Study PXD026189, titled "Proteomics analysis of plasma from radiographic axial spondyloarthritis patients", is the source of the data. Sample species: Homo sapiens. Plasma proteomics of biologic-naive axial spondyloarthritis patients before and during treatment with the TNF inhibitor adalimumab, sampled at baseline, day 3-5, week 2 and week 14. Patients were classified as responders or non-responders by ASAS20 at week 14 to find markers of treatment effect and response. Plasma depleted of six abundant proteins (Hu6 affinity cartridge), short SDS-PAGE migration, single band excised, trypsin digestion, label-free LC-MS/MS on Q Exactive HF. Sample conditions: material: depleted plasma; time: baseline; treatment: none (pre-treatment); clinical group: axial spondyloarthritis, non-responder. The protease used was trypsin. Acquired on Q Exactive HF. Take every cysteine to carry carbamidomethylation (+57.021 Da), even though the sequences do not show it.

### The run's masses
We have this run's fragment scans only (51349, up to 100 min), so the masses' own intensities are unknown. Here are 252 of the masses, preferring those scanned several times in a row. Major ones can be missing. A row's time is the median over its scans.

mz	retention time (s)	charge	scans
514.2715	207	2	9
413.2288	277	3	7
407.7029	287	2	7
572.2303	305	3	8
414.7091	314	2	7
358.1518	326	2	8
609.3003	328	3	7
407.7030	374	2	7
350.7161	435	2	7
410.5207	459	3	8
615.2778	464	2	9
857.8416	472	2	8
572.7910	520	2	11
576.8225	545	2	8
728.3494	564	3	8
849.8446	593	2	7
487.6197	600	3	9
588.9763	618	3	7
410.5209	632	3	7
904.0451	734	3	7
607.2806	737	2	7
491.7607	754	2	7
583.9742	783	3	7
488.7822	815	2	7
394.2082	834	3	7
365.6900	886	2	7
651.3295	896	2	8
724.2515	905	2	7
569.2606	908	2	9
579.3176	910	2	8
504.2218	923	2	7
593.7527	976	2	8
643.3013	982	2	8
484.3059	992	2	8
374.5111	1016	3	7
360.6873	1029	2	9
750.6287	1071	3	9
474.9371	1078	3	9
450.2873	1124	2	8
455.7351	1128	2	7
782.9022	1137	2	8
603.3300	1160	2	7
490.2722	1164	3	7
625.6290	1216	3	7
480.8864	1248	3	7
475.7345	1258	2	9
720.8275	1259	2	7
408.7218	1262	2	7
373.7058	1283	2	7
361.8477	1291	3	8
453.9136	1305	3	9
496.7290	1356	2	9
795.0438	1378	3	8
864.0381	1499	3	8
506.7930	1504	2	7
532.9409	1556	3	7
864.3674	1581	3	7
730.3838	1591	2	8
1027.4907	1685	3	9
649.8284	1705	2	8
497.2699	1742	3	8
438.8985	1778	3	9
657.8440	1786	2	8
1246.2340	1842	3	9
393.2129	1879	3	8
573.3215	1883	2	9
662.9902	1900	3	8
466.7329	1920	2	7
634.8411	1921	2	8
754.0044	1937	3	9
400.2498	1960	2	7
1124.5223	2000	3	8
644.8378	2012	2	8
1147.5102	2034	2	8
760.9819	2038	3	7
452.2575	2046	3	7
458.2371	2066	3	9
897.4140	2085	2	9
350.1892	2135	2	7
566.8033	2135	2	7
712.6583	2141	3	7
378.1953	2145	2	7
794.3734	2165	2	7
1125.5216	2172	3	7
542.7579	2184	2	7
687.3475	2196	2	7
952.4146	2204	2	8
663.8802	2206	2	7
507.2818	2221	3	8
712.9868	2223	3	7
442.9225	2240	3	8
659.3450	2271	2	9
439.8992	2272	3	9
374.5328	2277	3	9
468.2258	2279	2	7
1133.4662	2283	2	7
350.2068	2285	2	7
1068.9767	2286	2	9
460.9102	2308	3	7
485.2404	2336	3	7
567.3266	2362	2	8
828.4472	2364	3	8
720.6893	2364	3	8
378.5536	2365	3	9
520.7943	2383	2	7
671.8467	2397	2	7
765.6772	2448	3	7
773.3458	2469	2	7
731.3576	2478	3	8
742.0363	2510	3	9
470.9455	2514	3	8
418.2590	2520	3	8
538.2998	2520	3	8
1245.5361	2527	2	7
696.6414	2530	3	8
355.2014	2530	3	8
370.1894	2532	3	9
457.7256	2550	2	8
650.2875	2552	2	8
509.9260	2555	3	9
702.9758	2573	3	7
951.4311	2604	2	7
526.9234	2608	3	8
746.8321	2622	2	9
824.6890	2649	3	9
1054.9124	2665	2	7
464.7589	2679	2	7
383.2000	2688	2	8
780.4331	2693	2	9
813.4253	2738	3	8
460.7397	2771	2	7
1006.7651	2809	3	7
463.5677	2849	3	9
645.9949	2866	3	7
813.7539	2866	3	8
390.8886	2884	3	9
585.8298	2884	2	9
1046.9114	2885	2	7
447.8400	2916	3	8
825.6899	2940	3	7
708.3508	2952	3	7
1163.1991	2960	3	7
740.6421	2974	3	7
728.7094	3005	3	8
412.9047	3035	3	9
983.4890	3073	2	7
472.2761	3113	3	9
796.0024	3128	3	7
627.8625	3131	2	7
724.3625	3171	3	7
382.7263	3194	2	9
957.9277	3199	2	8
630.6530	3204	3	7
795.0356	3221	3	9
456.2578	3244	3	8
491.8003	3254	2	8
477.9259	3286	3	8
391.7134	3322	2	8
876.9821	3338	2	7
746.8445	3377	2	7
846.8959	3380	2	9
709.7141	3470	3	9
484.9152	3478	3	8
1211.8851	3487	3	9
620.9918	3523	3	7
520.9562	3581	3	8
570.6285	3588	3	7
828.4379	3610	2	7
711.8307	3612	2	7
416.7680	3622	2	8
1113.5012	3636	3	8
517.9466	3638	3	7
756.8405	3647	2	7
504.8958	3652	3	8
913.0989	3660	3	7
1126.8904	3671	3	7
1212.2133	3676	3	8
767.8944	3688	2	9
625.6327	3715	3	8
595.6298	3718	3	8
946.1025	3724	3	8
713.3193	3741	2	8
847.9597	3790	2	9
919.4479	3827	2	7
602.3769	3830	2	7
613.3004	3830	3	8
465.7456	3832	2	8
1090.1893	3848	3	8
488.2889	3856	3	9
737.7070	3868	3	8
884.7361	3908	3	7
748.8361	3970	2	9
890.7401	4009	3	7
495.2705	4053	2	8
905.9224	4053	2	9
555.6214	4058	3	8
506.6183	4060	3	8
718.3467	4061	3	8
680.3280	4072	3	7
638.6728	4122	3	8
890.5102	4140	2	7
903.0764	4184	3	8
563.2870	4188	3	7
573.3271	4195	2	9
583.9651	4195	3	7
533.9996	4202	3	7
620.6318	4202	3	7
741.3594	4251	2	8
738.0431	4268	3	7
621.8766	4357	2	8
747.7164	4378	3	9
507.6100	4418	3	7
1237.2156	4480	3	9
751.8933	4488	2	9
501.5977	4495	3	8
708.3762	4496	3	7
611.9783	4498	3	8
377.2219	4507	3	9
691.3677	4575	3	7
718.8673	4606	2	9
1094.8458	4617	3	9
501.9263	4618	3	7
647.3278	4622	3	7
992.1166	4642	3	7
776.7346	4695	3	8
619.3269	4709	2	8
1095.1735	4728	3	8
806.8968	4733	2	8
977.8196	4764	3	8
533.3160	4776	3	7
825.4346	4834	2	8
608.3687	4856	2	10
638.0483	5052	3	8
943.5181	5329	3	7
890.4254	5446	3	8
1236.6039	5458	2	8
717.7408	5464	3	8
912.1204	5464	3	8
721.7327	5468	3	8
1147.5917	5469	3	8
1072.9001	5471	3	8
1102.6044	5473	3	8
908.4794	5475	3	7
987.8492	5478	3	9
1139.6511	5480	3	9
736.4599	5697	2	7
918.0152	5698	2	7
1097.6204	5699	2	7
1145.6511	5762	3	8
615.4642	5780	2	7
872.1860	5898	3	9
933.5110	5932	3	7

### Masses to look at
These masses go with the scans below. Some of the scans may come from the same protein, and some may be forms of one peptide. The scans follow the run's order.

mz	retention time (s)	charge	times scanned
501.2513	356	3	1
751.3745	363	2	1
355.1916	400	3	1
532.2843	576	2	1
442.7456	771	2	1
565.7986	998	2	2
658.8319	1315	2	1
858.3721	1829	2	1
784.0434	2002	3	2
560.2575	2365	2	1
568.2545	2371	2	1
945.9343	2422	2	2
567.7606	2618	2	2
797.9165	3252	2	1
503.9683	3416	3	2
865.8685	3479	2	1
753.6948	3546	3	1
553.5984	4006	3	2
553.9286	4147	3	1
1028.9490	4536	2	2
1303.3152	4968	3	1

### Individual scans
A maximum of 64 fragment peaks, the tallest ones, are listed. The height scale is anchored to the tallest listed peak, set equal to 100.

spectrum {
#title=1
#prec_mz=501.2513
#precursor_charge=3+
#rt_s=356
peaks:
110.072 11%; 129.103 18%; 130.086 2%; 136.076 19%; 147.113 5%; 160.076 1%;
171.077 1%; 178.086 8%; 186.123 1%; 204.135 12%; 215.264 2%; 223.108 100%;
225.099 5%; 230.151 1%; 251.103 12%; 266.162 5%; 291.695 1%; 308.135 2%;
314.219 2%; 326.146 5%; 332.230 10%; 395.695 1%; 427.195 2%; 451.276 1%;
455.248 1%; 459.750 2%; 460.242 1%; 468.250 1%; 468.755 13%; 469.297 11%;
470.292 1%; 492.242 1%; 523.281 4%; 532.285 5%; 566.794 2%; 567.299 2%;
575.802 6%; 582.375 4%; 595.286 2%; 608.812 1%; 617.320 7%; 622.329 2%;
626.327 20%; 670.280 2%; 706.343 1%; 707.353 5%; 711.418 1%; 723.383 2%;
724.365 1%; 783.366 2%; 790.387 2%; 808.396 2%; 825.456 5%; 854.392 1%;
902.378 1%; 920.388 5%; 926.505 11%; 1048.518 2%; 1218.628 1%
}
Candidate sequences: {"SYTSHTNEIHKGK": 0.99}
Fragment matches:
immonium H	110.072
y1-18	129.103
y1-17	130.086
immonium Y	136.076
y1	147.113
y2-18	186.123
y2	204.135
a2	223.108
internal SH	225.099
b2	251.103
internal HK	266.162
y5^2	291.695
internal TSH-18	308.135
y3-18	314.219
internal TSH	326.146
y3	332.230
internal TSHT	427.195
y4-18	451.276
y8-17^2	455.248
y9-18^2	523.281
y9^2	532.285
y10-18^2	566.794
y10-18^2 isotope	567.299
y10^2	575.802
y5	582.375
y11-18^2	617.320
y11^2	626.327
y6	711.418
y7	825.456
b8-18	902.378
b8	920.388
y8	926.505

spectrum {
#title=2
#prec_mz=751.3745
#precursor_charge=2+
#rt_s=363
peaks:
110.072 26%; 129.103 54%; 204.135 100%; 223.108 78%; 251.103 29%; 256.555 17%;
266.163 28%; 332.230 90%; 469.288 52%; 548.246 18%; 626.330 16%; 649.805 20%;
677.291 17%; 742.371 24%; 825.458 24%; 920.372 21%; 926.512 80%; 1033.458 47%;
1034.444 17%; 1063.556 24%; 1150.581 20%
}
Same neutral mass as scan 1, at another charge and at about the same time. Recurring here: that scan's b2, b8, y2, y3, y7, y8 and y11^2.
Candidate sequences: {"SYTSHTNEIHKGK": 0.99}
Fragment matches:
immonium H	110.072
y1-18	129.103
y2	204.135
a2	223.108
b2	251.103
internal HK	266.163
y3	332.230
y4	469.288
y11^2	626.330
b11^2	649.805
b6	677.291
p-18^2	742.371
y7	825.458
b8	920.372
y8	926.512
b9	1033.458
y9	1063.556
y10	1150.581

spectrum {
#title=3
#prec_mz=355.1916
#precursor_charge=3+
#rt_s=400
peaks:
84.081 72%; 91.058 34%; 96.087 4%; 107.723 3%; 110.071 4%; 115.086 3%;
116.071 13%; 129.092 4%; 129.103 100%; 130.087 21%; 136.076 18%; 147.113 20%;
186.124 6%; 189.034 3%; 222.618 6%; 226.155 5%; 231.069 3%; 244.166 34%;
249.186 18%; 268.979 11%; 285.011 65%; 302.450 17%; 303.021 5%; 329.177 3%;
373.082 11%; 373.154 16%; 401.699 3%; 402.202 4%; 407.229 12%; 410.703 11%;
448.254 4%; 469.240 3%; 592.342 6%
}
Candidate sequences: {"KKM[Oxidation]DPGFPK": 0.99}
Fragment matches:
immonium K-17	84.081
b2^2	129.103
y1-17	130.087
y1	147.113
y2-18	226.155
y2	244.166
b7-18^2	401.699
b7^2	410.703
y4	448.254

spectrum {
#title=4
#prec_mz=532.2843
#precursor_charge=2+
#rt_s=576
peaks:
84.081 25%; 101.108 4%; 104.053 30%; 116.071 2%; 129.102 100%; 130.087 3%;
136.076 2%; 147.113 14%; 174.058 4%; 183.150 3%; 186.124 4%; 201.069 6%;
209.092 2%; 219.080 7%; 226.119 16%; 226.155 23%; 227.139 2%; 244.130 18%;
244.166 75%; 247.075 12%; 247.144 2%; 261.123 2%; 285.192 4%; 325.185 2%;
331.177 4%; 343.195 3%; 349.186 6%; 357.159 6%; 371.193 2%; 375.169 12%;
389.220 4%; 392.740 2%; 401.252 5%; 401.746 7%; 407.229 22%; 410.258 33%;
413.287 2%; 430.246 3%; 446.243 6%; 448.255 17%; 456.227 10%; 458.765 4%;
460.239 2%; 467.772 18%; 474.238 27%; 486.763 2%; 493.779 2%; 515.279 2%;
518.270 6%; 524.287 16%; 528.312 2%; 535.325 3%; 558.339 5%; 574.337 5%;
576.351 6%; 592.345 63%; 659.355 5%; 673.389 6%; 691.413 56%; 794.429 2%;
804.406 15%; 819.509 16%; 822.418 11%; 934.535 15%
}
The same neutral mass as scan 3, in a different charge state, but 3 min later. Shared peaks include scan 3's y1, y2 and y4.
Candidate sequences: {"KKM[Oxidation]DPGFPK": 0.90}
Fragment matches:
immonium K-17	84.081
a1	101.108
immonium M	104.053
y1-18	129.102
y1-17	130.087
y1	147.113
y2-18	226.155
y2-17	227.139
y2	244.166
y4-18	430.246
y4	448.255

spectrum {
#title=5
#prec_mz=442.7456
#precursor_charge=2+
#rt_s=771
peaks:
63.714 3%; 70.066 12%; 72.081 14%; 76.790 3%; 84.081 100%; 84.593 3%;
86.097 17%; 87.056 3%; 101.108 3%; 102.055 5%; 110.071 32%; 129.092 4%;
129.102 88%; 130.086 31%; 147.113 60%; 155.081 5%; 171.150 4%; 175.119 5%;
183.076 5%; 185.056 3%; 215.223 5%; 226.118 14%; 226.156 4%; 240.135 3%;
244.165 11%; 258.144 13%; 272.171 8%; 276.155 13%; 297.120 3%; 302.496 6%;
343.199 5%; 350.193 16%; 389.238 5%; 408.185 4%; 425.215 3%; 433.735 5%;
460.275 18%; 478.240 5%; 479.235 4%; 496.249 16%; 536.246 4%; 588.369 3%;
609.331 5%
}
Candidate sequences: {"[Gln->pyro-Glu]-QANKALEK": 0.99}
Fragment matches:
immonium K-17	84.081
immonium L/I	86.097
immonium N	87.056
immonium K	101.108
immonium E	102.055
y1-18	129.102
y1-17	130.086
y1	147.113
a2	155.081
b2	183.076
y2-18	258.144
y2	276.155
b3	297.120
y6-17^2	343.199
y3	389.238
b4-17	408.185
b4	425.215
p-18^2	433.735
y4	460.275
b5-18	478.240
b5	496.249
y5	588.369
b6	609.331

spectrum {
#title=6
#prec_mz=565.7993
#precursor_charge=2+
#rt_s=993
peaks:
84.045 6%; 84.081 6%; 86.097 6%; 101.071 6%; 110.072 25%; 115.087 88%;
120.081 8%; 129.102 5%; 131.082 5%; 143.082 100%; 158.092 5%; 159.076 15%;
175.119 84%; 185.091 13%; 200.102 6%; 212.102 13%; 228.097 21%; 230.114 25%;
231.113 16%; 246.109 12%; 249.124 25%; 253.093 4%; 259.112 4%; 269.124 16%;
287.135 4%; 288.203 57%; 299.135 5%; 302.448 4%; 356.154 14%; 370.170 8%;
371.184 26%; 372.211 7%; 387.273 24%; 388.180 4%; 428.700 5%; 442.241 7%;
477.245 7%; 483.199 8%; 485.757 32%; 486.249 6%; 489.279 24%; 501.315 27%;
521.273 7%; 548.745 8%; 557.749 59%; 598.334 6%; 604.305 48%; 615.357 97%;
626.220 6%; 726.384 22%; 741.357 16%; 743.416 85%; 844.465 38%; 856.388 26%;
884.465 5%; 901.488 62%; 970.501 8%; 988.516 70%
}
Candidate sequences: {"AASGTQNNVLR": 0.99}
Fragment matches:
immonium Q-17	84.045
immonium L/I	86.097
immonium Q	101.071
a2	115.087
internal AS-28	131.082
b2	143.082
y1-17	158.092
internal AS	159.076
y1	175.119
b3-18	212.102
internal SGT-18	228.097
b3	230.114
internal SGT	246.109
b4-18	269.124
b4	287.135
y2	288.203
b5-18	370.170
y6^2	372.211
y3	387.273
b5	388.180
y8-18^2	442.241
y9-18^2	485.757
y9-17^2	486.249
y4	501.315
y10-18^2	521.273
y5-17	598.334
y5	615.357
y6-17	726.384
y6	743.416
y7	844.465
y8-17	884.465
y8	901.488
y9-18	970.501
y9	988.516

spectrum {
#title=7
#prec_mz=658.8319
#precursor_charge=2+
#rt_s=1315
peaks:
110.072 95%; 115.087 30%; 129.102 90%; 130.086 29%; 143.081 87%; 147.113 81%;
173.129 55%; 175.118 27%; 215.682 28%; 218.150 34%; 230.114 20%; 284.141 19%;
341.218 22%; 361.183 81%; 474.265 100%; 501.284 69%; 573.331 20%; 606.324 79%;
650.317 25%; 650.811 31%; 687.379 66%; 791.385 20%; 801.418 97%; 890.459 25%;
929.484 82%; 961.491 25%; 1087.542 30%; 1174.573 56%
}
Against scan 6, the neutral mass is about 186.07 Da heavier. Shared peaks include scan 6's b2 and b3. Shifted by that mass: scan 6's y1 to 361.183 (y3 here), y2 to 474.265 (y4 here), y3 to 573.331 (y5 here), y4 to 687.379 (y6 here), y5 to 801.418 (y7 here).
Candidate sequences: {"AASGTQNNVLRGE": 0.99}
Fragment matches:
a2	115.087
b2	143.081
b3	230.114
y3	361.183
y4	474.265
y5	573.331
p-17^2	650.317
y6	687.379
y7	801.418
y8	929.484
y10	1087.542
y11	1174.573

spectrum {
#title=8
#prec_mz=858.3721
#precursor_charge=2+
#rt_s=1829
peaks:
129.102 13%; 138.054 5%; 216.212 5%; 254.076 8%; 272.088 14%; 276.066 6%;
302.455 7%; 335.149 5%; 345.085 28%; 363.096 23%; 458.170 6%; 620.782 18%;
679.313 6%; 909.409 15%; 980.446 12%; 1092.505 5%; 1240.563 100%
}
Candidate sequences: {"DCSLPYATESKECR": 0.99}
Fragment matches:
b2	276.066
y2	335.149
b3-18	345.085
b3	363.096
b4-18	458.170
y10^2	620.782
y5	679.313
y7	909.409
y8	980.446
y10	1240.563

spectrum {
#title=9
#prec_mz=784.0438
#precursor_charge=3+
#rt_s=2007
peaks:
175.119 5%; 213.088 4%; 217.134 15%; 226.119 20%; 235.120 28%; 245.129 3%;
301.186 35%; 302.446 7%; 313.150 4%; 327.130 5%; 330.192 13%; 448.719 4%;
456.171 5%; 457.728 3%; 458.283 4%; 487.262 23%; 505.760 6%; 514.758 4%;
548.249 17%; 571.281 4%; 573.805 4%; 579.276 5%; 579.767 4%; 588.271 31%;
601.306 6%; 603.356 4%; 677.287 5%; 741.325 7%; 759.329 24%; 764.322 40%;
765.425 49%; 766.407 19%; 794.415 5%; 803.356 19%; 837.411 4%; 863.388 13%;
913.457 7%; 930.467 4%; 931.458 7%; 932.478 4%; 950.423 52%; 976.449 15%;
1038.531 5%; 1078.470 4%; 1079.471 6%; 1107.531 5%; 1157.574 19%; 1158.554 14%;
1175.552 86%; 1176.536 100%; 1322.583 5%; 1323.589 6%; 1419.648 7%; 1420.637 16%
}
Candidate sequences: {"HPLKPDN[Deamidated]QPFPQSVSESCPGK": 0.50, "HPLKPDNQ[Deamidated]PFPQSVSESCPGK": 0.45}
Localization is not certain.
Fragment matches, taking the likeliest candidate:
internal PD	213.088
internal PF-28	217.134
internal QP	226.119
b2	235.120
internal PF	245.129
y3	301.186
internal PQS	313.150
b3-18	330.192
internal PDN[Deamidated]Q	456.171
b8-17^2	457.728
b4-18	458.283
b9-18^2	505.760
b9^2	514.758
y5	548.249
y11-18^2	579.276
y11-17^2	579.767
y11^2	588.271
y6	677.287
y7	764.322
b15^2	837.411
y8	863.388
b8-18	913.457
b8	931.458
y9	950.423
y10	1078.470
b10-18	1157.574
b10-17	1158.554
y11	1175.552
y12	1322.583
y12 isotope	1323.589
y13	1419.648

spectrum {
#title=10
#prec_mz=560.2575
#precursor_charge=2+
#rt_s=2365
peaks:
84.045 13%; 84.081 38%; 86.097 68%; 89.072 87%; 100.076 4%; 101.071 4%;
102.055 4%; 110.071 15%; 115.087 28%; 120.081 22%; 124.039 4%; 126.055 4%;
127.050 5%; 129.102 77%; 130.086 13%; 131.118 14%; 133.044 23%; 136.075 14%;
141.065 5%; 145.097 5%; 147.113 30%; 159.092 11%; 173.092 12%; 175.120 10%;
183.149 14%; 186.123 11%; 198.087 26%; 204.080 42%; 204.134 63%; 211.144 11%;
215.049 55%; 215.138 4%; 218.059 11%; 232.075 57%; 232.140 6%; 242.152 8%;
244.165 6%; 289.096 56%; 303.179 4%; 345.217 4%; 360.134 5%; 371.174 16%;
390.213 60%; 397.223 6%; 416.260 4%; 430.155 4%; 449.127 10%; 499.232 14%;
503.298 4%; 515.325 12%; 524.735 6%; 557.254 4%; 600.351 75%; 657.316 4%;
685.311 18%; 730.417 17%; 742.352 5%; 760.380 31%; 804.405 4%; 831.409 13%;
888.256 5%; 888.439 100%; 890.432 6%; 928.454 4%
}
Candidate sequences: {"ACGACPLWGK": 0.99}
Fragment matches:
immonium K-17	84.081
immonium L/I	86.097
y1-18	129.102
y1-17	130.086
immonium C(cam)	133.044
y1	147.113
immonium W	159.092
internal PL-28	183.149
y2-18	186.123
a2	204.080
y2	204.134
internal PL	211.144
internal CG	218.059
b2	232.075
b3	289.096
b4	360.134
internal CPL	371.174
y3	390.213
internal PLW	397.223
internal CGAC	449.127
y4	503.298
y9^2	524.735
internal CPLW	557.254
y5	600.351
y6	760.380
y8	888.439

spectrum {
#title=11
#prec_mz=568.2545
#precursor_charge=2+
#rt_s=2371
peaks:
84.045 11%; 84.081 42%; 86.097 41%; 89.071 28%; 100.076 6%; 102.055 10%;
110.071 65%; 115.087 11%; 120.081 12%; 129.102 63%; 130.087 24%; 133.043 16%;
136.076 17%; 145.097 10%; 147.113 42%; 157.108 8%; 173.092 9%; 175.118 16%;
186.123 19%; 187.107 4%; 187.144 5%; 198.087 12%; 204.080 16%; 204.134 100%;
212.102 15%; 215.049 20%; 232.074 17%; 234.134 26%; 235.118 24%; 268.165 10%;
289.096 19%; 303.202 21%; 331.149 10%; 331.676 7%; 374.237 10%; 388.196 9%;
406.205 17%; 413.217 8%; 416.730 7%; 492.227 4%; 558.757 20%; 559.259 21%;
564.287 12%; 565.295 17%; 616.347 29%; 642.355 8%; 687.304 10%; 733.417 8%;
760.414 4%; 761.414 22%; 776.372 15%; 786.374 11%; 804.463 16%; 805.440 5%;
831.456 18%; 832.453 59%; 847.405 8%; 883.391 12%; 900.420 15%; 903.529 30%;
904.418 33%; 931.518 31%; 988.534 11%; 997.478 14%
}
Compared with scan 10, this peptide measures about 15.99 Da heavier. Recurring here: scan 10's b2, b3, y1 and y2. Shifted by that mass: that scan's y3 to 406.205, y5 to 616.347, y6 to 776.372, y8 to 904.418.
Candidate sequences: {"ACGACPLW[Oxidation]GK": 0.75}
Fragment matches:
immonium K-17	84.081
immonium L/I	86.097
y1-18	129.102
y1-17	130.087
immonium C(cam)	133.043
y1	147.113
y2-18	186.123
y2-17	187.107
a2	204.080
y2	204.134
b2	232.074
b3	289.096
y3-18	388.196
y3	406.205
internal PLW[Oxidation]	413.217
y5	616.347
y6	776.372
y7	847.405
y8	904.418

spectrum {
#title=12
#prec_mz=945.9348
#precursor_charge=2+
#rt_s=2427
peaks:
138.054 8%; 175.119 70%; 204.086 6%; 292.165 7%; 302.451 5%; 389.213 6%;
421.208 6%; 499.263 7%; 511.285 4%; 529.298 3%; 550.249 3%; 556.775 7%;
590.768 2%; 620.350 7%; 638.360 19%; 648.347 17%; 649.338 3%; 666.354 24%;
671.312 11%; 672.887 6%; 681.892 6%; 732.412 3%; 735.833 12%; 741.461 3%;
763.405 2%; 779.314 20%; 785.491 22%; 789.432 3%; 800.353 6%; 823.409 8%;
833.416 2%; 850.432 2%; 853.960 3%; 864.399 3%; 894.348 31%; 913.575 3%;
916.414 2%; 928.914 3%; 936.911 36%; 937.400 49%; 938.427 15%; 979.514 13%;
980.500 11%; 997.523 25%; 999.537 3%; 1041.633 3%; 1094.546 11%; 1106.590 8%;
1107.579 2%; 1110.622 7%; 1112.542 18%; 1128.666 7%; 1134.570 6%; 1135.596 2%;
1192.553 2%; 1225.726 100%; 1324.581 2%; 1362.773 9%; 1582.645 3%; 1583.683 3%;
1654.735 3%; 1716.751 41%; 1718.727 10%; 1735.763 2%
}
Candidate sequences: {"YKEENDDFASFRVDR": 0.99}
Fragment matches:
y1	175.119
b2	292.165
y3	389.213
b3	421.208
y8^2	499.263
b4	550.249
y9^2	556.775
y11^2	671.312
y12^2	735.833
b6	779.314
y13^2	800.353
y7-17	833.416
y14^2	864.399
b7	894.348
y8-18	979.514
y8-17	980.500
y8	997.523
y9-18	1094.546
y9	1112.542
y11-17	1324.581
b14	1716.751

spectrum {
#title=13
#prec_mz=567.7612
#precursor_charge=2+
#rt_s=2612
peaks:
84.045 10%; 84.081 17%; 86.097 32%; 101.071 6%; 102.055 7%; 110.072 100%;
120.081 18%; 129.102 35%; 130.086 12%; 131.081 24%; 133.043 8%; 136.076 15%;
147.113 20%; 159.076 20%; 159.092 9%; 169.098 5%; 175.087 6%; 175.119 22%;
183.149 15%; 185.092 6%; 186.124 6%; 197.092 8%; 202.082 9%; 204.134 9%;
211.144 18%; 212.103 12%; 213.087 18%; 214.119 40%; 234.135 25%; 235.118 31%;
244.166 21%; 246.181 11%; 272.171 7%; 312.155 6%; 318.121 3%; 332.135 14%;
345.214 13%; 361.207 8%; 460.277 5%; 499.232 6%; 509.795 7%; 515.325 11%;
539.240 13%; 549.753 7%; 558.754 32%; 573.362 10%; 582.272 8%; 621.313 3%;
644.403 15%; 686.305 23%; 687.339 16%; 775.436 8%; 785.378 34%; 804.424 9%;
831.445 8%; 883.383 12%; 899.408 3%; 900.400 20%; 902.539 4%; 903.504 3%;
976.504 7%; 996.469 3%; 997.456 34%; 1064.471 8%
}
Candidate sequences: {"HPN[Deamidated]VFGFCR": 0.99}
Fragment matches:
immonium H	110.072
immonium F	120.081
immonium C(cam)	133.043
y1	175.119
b2	235.118
internal PN[Deamidated]V	312.155
y2-17	318.121
b3-18	332.135
y8^2	499.232
y4	539.240
p-18^2	558.754
y5	686.305
y6	785.378
y7-17	883.383
y7	900.400
y8	997.456

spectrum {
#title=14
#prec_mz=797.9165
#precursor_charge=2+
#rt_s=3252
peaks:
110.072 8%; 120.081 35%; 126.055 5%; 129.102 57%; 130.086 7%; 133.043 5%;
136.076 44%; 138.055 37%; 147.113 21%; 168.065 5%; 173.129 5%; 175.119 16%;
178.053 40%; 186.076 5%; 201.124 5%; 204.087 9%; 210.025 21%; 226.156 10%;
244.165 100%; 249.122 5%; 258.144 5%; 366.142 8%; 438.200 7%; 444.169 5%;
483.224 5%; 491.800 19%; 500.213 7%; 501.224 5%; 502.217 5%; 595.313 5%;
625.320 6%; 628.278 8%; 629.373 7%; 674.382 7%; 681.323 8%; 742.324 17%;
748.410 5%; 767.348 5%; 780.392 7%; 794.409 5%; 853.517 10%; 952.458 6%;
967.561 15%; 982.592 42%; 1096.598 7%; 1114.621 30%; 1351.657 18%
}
Candidate sequences: {"CVQ[Ammonia-loss]KENPLTQAVPK": 0.40}
Fragment matches:
y1-18	129.102
y1-17	130.086
a1	133.043
y1	147.113
y2-18	226.156
y2	244.165
internal Q[Ammonia-loss]KEN	483.224
b5	628.278
b6	742.324
y8	853.517
b8	952.458
y9	967.561
y10	1096.598
b12	1351.657

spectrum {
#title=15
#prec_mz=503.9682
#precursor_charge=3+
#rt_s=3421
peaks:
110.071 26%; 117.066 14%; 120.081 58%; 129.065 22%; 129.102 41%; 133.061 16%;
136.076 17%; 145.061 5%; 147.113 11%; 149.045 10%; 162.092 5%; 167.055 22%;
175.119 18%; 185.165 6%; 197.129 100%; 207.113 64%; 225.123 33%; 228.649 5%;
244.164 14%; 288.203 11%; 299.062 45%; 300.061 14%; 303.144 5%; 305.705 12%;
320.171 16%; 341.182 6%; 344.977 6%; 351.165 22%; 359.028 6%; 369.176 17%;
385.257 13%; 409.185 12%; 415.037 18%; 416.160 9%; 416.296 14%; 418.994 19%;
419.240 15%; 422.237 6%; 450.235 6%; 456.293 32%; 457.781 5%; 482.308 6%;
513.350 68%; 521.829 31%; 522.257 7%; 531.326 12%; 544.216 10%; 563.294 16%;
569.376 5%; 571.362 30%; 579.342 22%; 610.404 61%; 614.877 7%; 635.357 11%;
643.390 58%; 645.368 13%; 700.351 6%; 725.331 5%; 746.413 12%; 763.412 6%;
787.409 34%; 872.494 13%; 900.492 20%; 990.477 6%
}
Candidate sequences: {"[Gln->pyro-Glu]-QIGSVYRLPPLRK": 0.99}
Fragment matches:
internal GS-28	117.066
y1-18	129.102
immonium Y	136.076
internal GS	145.061
y1	147.113
a2	197.129
b2-18	207.113
b2	225.123
y5^2	305.705
internal YR	320.171
a4	341.182
b4-18	351.165
b4	369.176
y3	416.296
internal VYR	419.240
b5-18	450.235
y4	513.350
y8^2	521.829
y9^2	571.362
y5	610.404
y10^2	614.877
y11^2	643.390
b7	787.409
a8	872.494
b8	900.492

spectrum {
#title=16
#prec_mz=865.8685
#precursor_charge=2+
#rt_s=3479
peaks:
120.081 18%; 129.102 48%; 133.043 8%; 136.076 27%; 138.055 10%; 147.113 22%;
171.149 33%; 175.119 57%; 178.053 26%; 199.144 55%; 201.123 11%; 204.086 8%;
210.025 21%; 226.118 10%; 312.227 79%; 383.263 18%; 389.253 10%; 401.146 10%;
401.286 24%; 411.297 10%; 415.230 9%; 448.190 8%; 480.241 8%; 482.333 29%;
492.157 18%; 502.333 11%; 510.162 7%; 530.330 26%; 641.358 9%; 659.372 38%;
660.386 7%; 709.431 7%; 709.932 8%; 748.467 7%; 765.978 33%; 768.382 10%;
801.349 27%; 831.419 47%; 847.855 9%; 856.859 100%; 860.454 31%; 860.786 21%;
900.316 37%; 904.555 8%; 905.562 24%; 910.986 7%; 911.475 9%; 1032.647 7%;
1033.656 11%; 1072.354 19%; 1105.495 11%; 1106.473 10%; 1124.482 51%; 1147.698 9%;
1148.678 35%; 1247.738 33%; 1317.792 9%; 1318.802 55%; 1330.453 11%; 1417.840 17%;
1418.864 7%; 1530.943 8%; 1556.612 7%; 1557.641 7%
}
Candidate sequences: {"EYCGVPGDGDEELLR + a sodium ion in place of a proton (+21.982 Da) (site open)": 0.90}
Fragment matches:
immonium C(cam)	133.043
immonium Y	136.076
y1	175.119
y3	401.286
b4-18	492.157
b4	510.162
y4	530.330
y5-18	641.358
y5	659.372
y14^2	801.349
y7	831.419
p-18^2	856.859
b8	900.316
b10	1072.354
y10-17	1105.495
b12	1330.453
b14	1556.612

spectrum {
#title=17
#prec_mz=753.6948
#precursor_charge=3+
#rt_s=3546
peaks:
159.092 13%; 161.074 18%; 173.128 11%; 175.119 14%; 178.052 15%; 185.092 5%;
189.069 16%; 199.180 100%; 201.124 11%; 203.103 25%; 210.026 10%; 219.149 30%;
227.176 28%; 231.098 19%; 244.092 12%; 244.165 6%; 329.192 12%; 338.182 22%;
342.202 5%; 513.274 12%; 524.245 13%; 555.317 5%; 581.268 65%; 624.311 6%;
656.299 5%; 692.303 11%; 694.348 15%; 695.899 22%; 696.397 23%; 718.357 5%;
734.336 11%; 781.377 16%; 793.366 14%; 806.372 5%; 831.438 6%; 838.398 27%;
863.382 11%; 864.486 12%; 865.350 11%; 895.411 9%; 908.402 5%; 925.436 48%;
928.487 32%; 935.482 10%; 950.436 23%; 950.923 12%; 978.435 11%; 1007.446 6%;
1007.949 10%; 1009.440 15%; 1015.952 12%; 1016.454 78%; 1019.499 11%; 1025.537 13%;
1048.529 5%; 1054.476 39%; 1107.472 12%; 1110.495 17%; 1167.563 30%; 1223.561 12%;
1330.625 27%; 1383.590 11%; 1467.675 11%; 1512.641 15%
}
Candidate sequences: {"LIDQYGTHYLQ[Deamidated]SGSLGGEYR as its M+1 isotope": 0.90}
Fragment matches:
internal SL-28	173.128
y1	175.119
a2	199.180
internal SL	201.124
b2	227.176
internal DQ	244.092
y2	338.182
b3	342.202
y4	524.245
y5	581.268
y6	694.348
y7	781.377
y8	838.398
y9-17	908.402
y9	925.436
y17-17^2	950.436
y18-18^2	1007.446
y18-17^2	1007.949
y18^2	1016.454
y10	1054.476
y11	1167.563
y12	1330.625
y13	1467.675

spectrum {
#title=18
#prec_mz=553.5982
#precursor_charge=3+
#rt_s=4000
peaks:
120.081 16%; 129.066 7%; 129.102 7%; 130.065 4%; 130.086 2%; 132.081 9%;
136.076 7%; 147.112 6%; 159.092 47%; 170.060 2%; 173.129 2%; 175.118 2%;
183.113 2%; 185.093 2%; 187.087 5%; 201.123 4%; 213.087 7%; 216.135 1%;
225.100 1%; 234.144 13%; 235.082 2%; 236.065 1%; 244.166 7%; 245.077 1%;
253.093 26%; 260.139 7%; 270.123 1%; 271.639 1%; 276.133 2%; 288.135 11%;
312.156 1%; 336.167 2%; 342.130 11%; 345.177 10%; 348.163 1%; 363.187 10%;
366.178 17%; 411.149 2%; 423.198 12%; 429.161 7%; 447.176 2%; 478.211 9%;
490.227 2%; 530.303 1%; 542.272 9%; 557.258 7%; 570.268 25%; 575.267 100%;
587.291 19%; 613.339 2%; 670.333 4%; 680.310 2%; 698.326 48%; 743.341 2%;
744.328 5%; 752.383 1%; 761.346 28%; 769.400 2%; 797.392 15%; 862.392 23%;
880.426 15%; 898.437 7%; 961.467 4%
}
Candidate sequences: {"DHLGFQVTWPDESK": 0.99}
Fragment matches:
immonium F	120.081
y1-18	129.102
y1-17	130.086
y1	147.112
immonium W	159.092
internal VT-28	173.129
internal VT-18	183.113
internal PD-28	185.093
internal VT	201.123
internal PD	213.087
y2-18	216.135
a2	225.100
y2	234.144
b2-18	235.082
internal DE	245.077
b2	253.093
internal FQ	276.133
y5^2	288.135
internal PDE	342.130
y3-18	345.177
b3-18	348.163
y3	363.187
b3	366.178
b4	423.198
internal PDES	429.161
y4	478.211
a5	542.272
y5-18	557.258
b5	570.268
y5	575.267
a6	670.333
b6-18	680.310
b6	698.326
y6-18	743.341
y6	761.346
a7	769.400
b7	797.392
y7	862.392
b8-18	880.426
b8	898.437
y8	961.467

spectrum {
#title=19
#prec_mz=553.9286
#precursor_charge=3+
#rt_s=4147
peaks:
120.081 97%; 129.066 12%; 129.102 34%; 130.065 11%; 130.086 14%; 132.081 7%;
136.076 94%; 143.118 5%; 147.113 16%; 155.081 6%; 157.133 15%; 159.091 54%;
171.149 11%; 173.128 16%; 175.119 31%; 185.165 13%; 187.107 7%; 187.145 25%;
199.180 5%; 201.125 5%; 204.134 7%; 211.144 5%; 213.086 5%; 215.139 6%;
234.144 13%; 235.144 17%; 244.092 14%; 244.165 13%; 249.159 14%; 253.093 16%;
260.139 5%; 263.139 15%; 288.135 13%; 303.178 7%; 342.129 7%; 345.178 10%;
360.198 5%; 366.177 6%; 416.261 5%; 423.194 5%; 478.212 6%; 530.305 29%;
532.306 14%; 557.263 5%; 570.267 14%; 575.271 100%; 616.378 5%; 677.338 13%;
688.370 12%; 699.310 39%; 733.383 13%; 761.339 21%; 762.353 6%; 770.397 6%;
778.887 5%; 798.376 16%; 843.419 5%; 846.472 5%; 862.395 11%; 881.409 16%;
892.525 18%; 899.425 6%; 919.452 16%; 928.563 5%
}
Compared with scan 18, this peptide measures about 0.99 Da heavier. Shared peaks include scan 18's b5, y1, y2, y4, y5, y5^2, y6 and y7. Shifted by that mass: that scan's b6 to 699.310, b7 to 798.376, b8 to 899.425.
Candidate sequences: {"DHLGFQ[Deamidated]VTWPDESK": 0.99}
Fragment matches:
immonium F	120.081
y1-18	129.102
y1-17	130.086
y1	147.113
immonium W	159.091
internal VT-28	173.128
internal VT	201.125
internal PD	213.086
y2	234.144
b2	253.093
y5^2	288.135
internal PDE	342.129
y3-18	345.178
b3	366.177
b4	423.194
y4	478.212
y5-18	557.263
b5	570.267
y5	575.271
b6	699.310
y6	761.339
b7	798.376
y7	862.395
b8-18	881.409
b8	899.425

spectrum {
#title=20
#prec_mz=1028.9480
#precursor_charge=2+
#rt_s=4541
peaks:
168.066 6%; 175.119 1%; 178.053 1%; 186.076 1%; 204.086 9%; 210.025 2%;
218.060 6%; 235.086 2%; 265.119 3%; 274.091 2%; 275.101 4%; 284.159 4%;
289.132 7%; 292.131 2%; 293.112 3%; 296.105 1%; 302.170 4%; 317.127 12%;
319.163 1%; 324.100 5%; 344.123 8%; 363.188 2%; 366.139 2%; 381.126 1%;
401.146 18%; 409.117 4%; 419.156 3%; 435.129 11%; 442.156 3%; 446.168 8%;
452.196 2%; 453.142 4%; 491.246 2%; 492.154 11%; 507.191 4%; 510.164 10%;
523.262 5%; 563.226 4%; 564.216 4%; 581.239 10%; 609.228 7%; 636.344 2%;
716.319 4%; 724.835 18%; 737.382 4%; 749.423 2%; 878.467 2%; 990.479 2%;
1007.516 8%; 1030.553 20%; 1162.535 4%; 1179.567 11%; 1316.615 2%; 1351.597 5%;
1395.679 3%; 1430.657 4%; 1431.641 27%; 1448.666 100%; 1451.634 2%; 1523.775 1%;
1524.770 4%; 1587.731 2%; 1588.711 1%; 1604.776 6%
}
Candidate sequences: {"EYCGVPGDGDEELLRFSN": 0.99}
Fragment matches:
internal CG	218.060
a2	265.119
b2-18	275.101
b2	293.112
internal YC-28	296.105
internal CGV	317.127
internal YC	324.100
b3-18	435.129
internal PGDGD	442.156
b3	453.142
b4-18	492.154
b4	510.164
y4	523.262
a5	581.239
b5	609.228
y5	636.344
y13-17^2	716.319
y13^2	724.835
y6	749.423
y7	878.467
y8-17	990.479
y8	1007.516
y10-17	1162.535
y10	1179.567
y12	1351.597
y13-18	1430.657
y13-17	1431.641
y13	1448.666
y15-17	1587.731
y15	1604.776

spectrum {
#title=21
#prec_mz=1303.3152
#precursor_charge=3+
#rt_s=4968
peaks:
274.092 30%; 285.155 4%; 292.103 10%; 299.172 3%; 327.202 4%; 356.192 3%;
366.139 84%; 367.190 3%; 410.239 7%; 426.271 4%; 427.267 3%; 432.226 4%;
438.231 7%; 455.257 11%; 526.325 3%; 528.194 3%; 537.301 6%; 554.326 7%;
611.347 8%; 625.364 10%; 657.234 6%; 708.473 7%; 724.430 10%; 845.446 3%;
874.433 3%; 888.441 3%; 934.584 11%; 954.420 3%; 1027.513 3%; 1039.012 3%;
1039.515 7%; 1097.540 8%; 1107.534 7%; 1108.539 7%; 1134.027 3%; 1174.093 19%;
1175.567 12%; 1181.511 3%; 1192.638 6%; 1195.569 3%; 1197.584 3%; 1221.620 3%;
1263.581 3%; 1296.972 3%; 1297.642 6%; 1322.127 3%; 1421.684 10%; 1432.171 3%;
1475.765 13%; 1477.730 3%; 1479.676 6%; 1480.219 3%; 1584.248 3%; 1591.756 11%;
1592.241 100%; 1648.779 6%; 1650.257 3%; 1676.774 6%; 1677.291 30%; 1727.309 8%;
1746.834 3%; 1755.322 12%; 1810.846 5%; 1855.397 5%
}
Candidate sequences: {"VVAQGVGIPEDSIFTMADRGECVPGEQ[Deamidated]EPEPILIPR as its M+1 isotope": 0.90}
Fragment matches:
internal QGV	285.155
internal VAQ	299.172
internal GVGI	327.202
internal VAQG	356.192
b5-17	438.231
b5	455.257
b6-17	537.301
b6	554.326
b7	611.347
y6	708.473
b8	724.430
y18^2	1039.012
y18^2 isotope	1039.515
y10	1192.638
p-18^3	1296.972
y25^2	1421.684
y13	1475.765
y28^2	1592.241
y30^2	1677.291
y32-17^2	1746.834
y32^2	1755.322
y33-17^2	1810.846

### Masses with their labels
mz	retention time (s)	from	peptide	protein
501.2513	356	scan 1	SYTSHTNEIHKGK	C7
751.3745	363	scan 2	SYTSHTNEIHKGK	C7
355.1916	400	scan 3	KKM[Oxidation]DPGFPK	MMP2
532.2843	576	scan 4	KKM[Oxidation]DPGFPK	MMP2
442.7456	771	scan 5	[Gln->pyro-Glu]-QANKALEK	HRG
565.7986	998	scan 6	AASGTQNNVLR	C7
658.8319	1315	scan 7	AASGTQNNVLRGE	C7
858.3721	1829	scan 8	DCSLPYATESKECR	FBLN1
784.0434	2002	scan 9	HPLKPDN[Deamidated]QPFPQSVSESCPGK (site uncertain)	HRG
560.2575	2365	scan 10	ACGACPLWGK	C7
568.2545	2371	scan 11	ACGACPLW[Oxidation]GK (uncertain)	C7, if the peptide is right
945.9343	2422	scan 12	YKEENDDFASFRVDR	HRG
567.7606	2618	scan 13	HPN[Deamidated]VFGFCR	HRG
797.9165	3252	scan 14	CVQ[Ammonia-loss]KENPLTQAVPK (only a guess)	C7, if the peptide is right
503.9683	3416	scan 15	[Gln->pyro-Glu]-QIGSVYRLPPLRK	HRG
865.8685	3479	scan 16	EYCGVPGDGDEELLR plus a sodium ion in place of a proton (+21.982 Da), site not determined	AMBP
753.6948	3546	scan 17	LIDQYGTHYLQ[Deamidated]SGSLGGEYR as its M+1 isotope	C7
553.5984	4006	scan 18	DHLGFQVTWPDESK	CPN2
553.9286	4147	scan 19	DHLGFQ[Deamidated]VTWPDESK	CPN2
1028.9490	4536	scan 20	EYCGVPGDGDEELLRFSN	AMBP
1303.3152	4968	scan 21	VVAQGVGIPEDSIFTMADRGECVPGEQ[Deamidated]EPEPILIPR as its M+1 isotope	AMBP

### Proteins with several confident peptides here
- Scans 1, 2, 6, 7, 10 and 17: 5 peptides of Complement component C7 (C7, P10643). These scans cover residues 234-246, 295-314, 362-374 and 772-781 of its 843 residues. Scans 11 and 14 may belong here too.
- Scans 5, 9, 12, 13 and 15: 5 peptides of Histidine-rich glycoprotein (HRG, P04196). These scans cover residues 157-179, 211-219, 454-466 and 487-507 of its 525 residues.
- Scans 16, 20 and 21: 3 peptides of Protein AMBP (AMBP, P02760). These scans cover residues 167-202 and 335-352 of its 352 residues.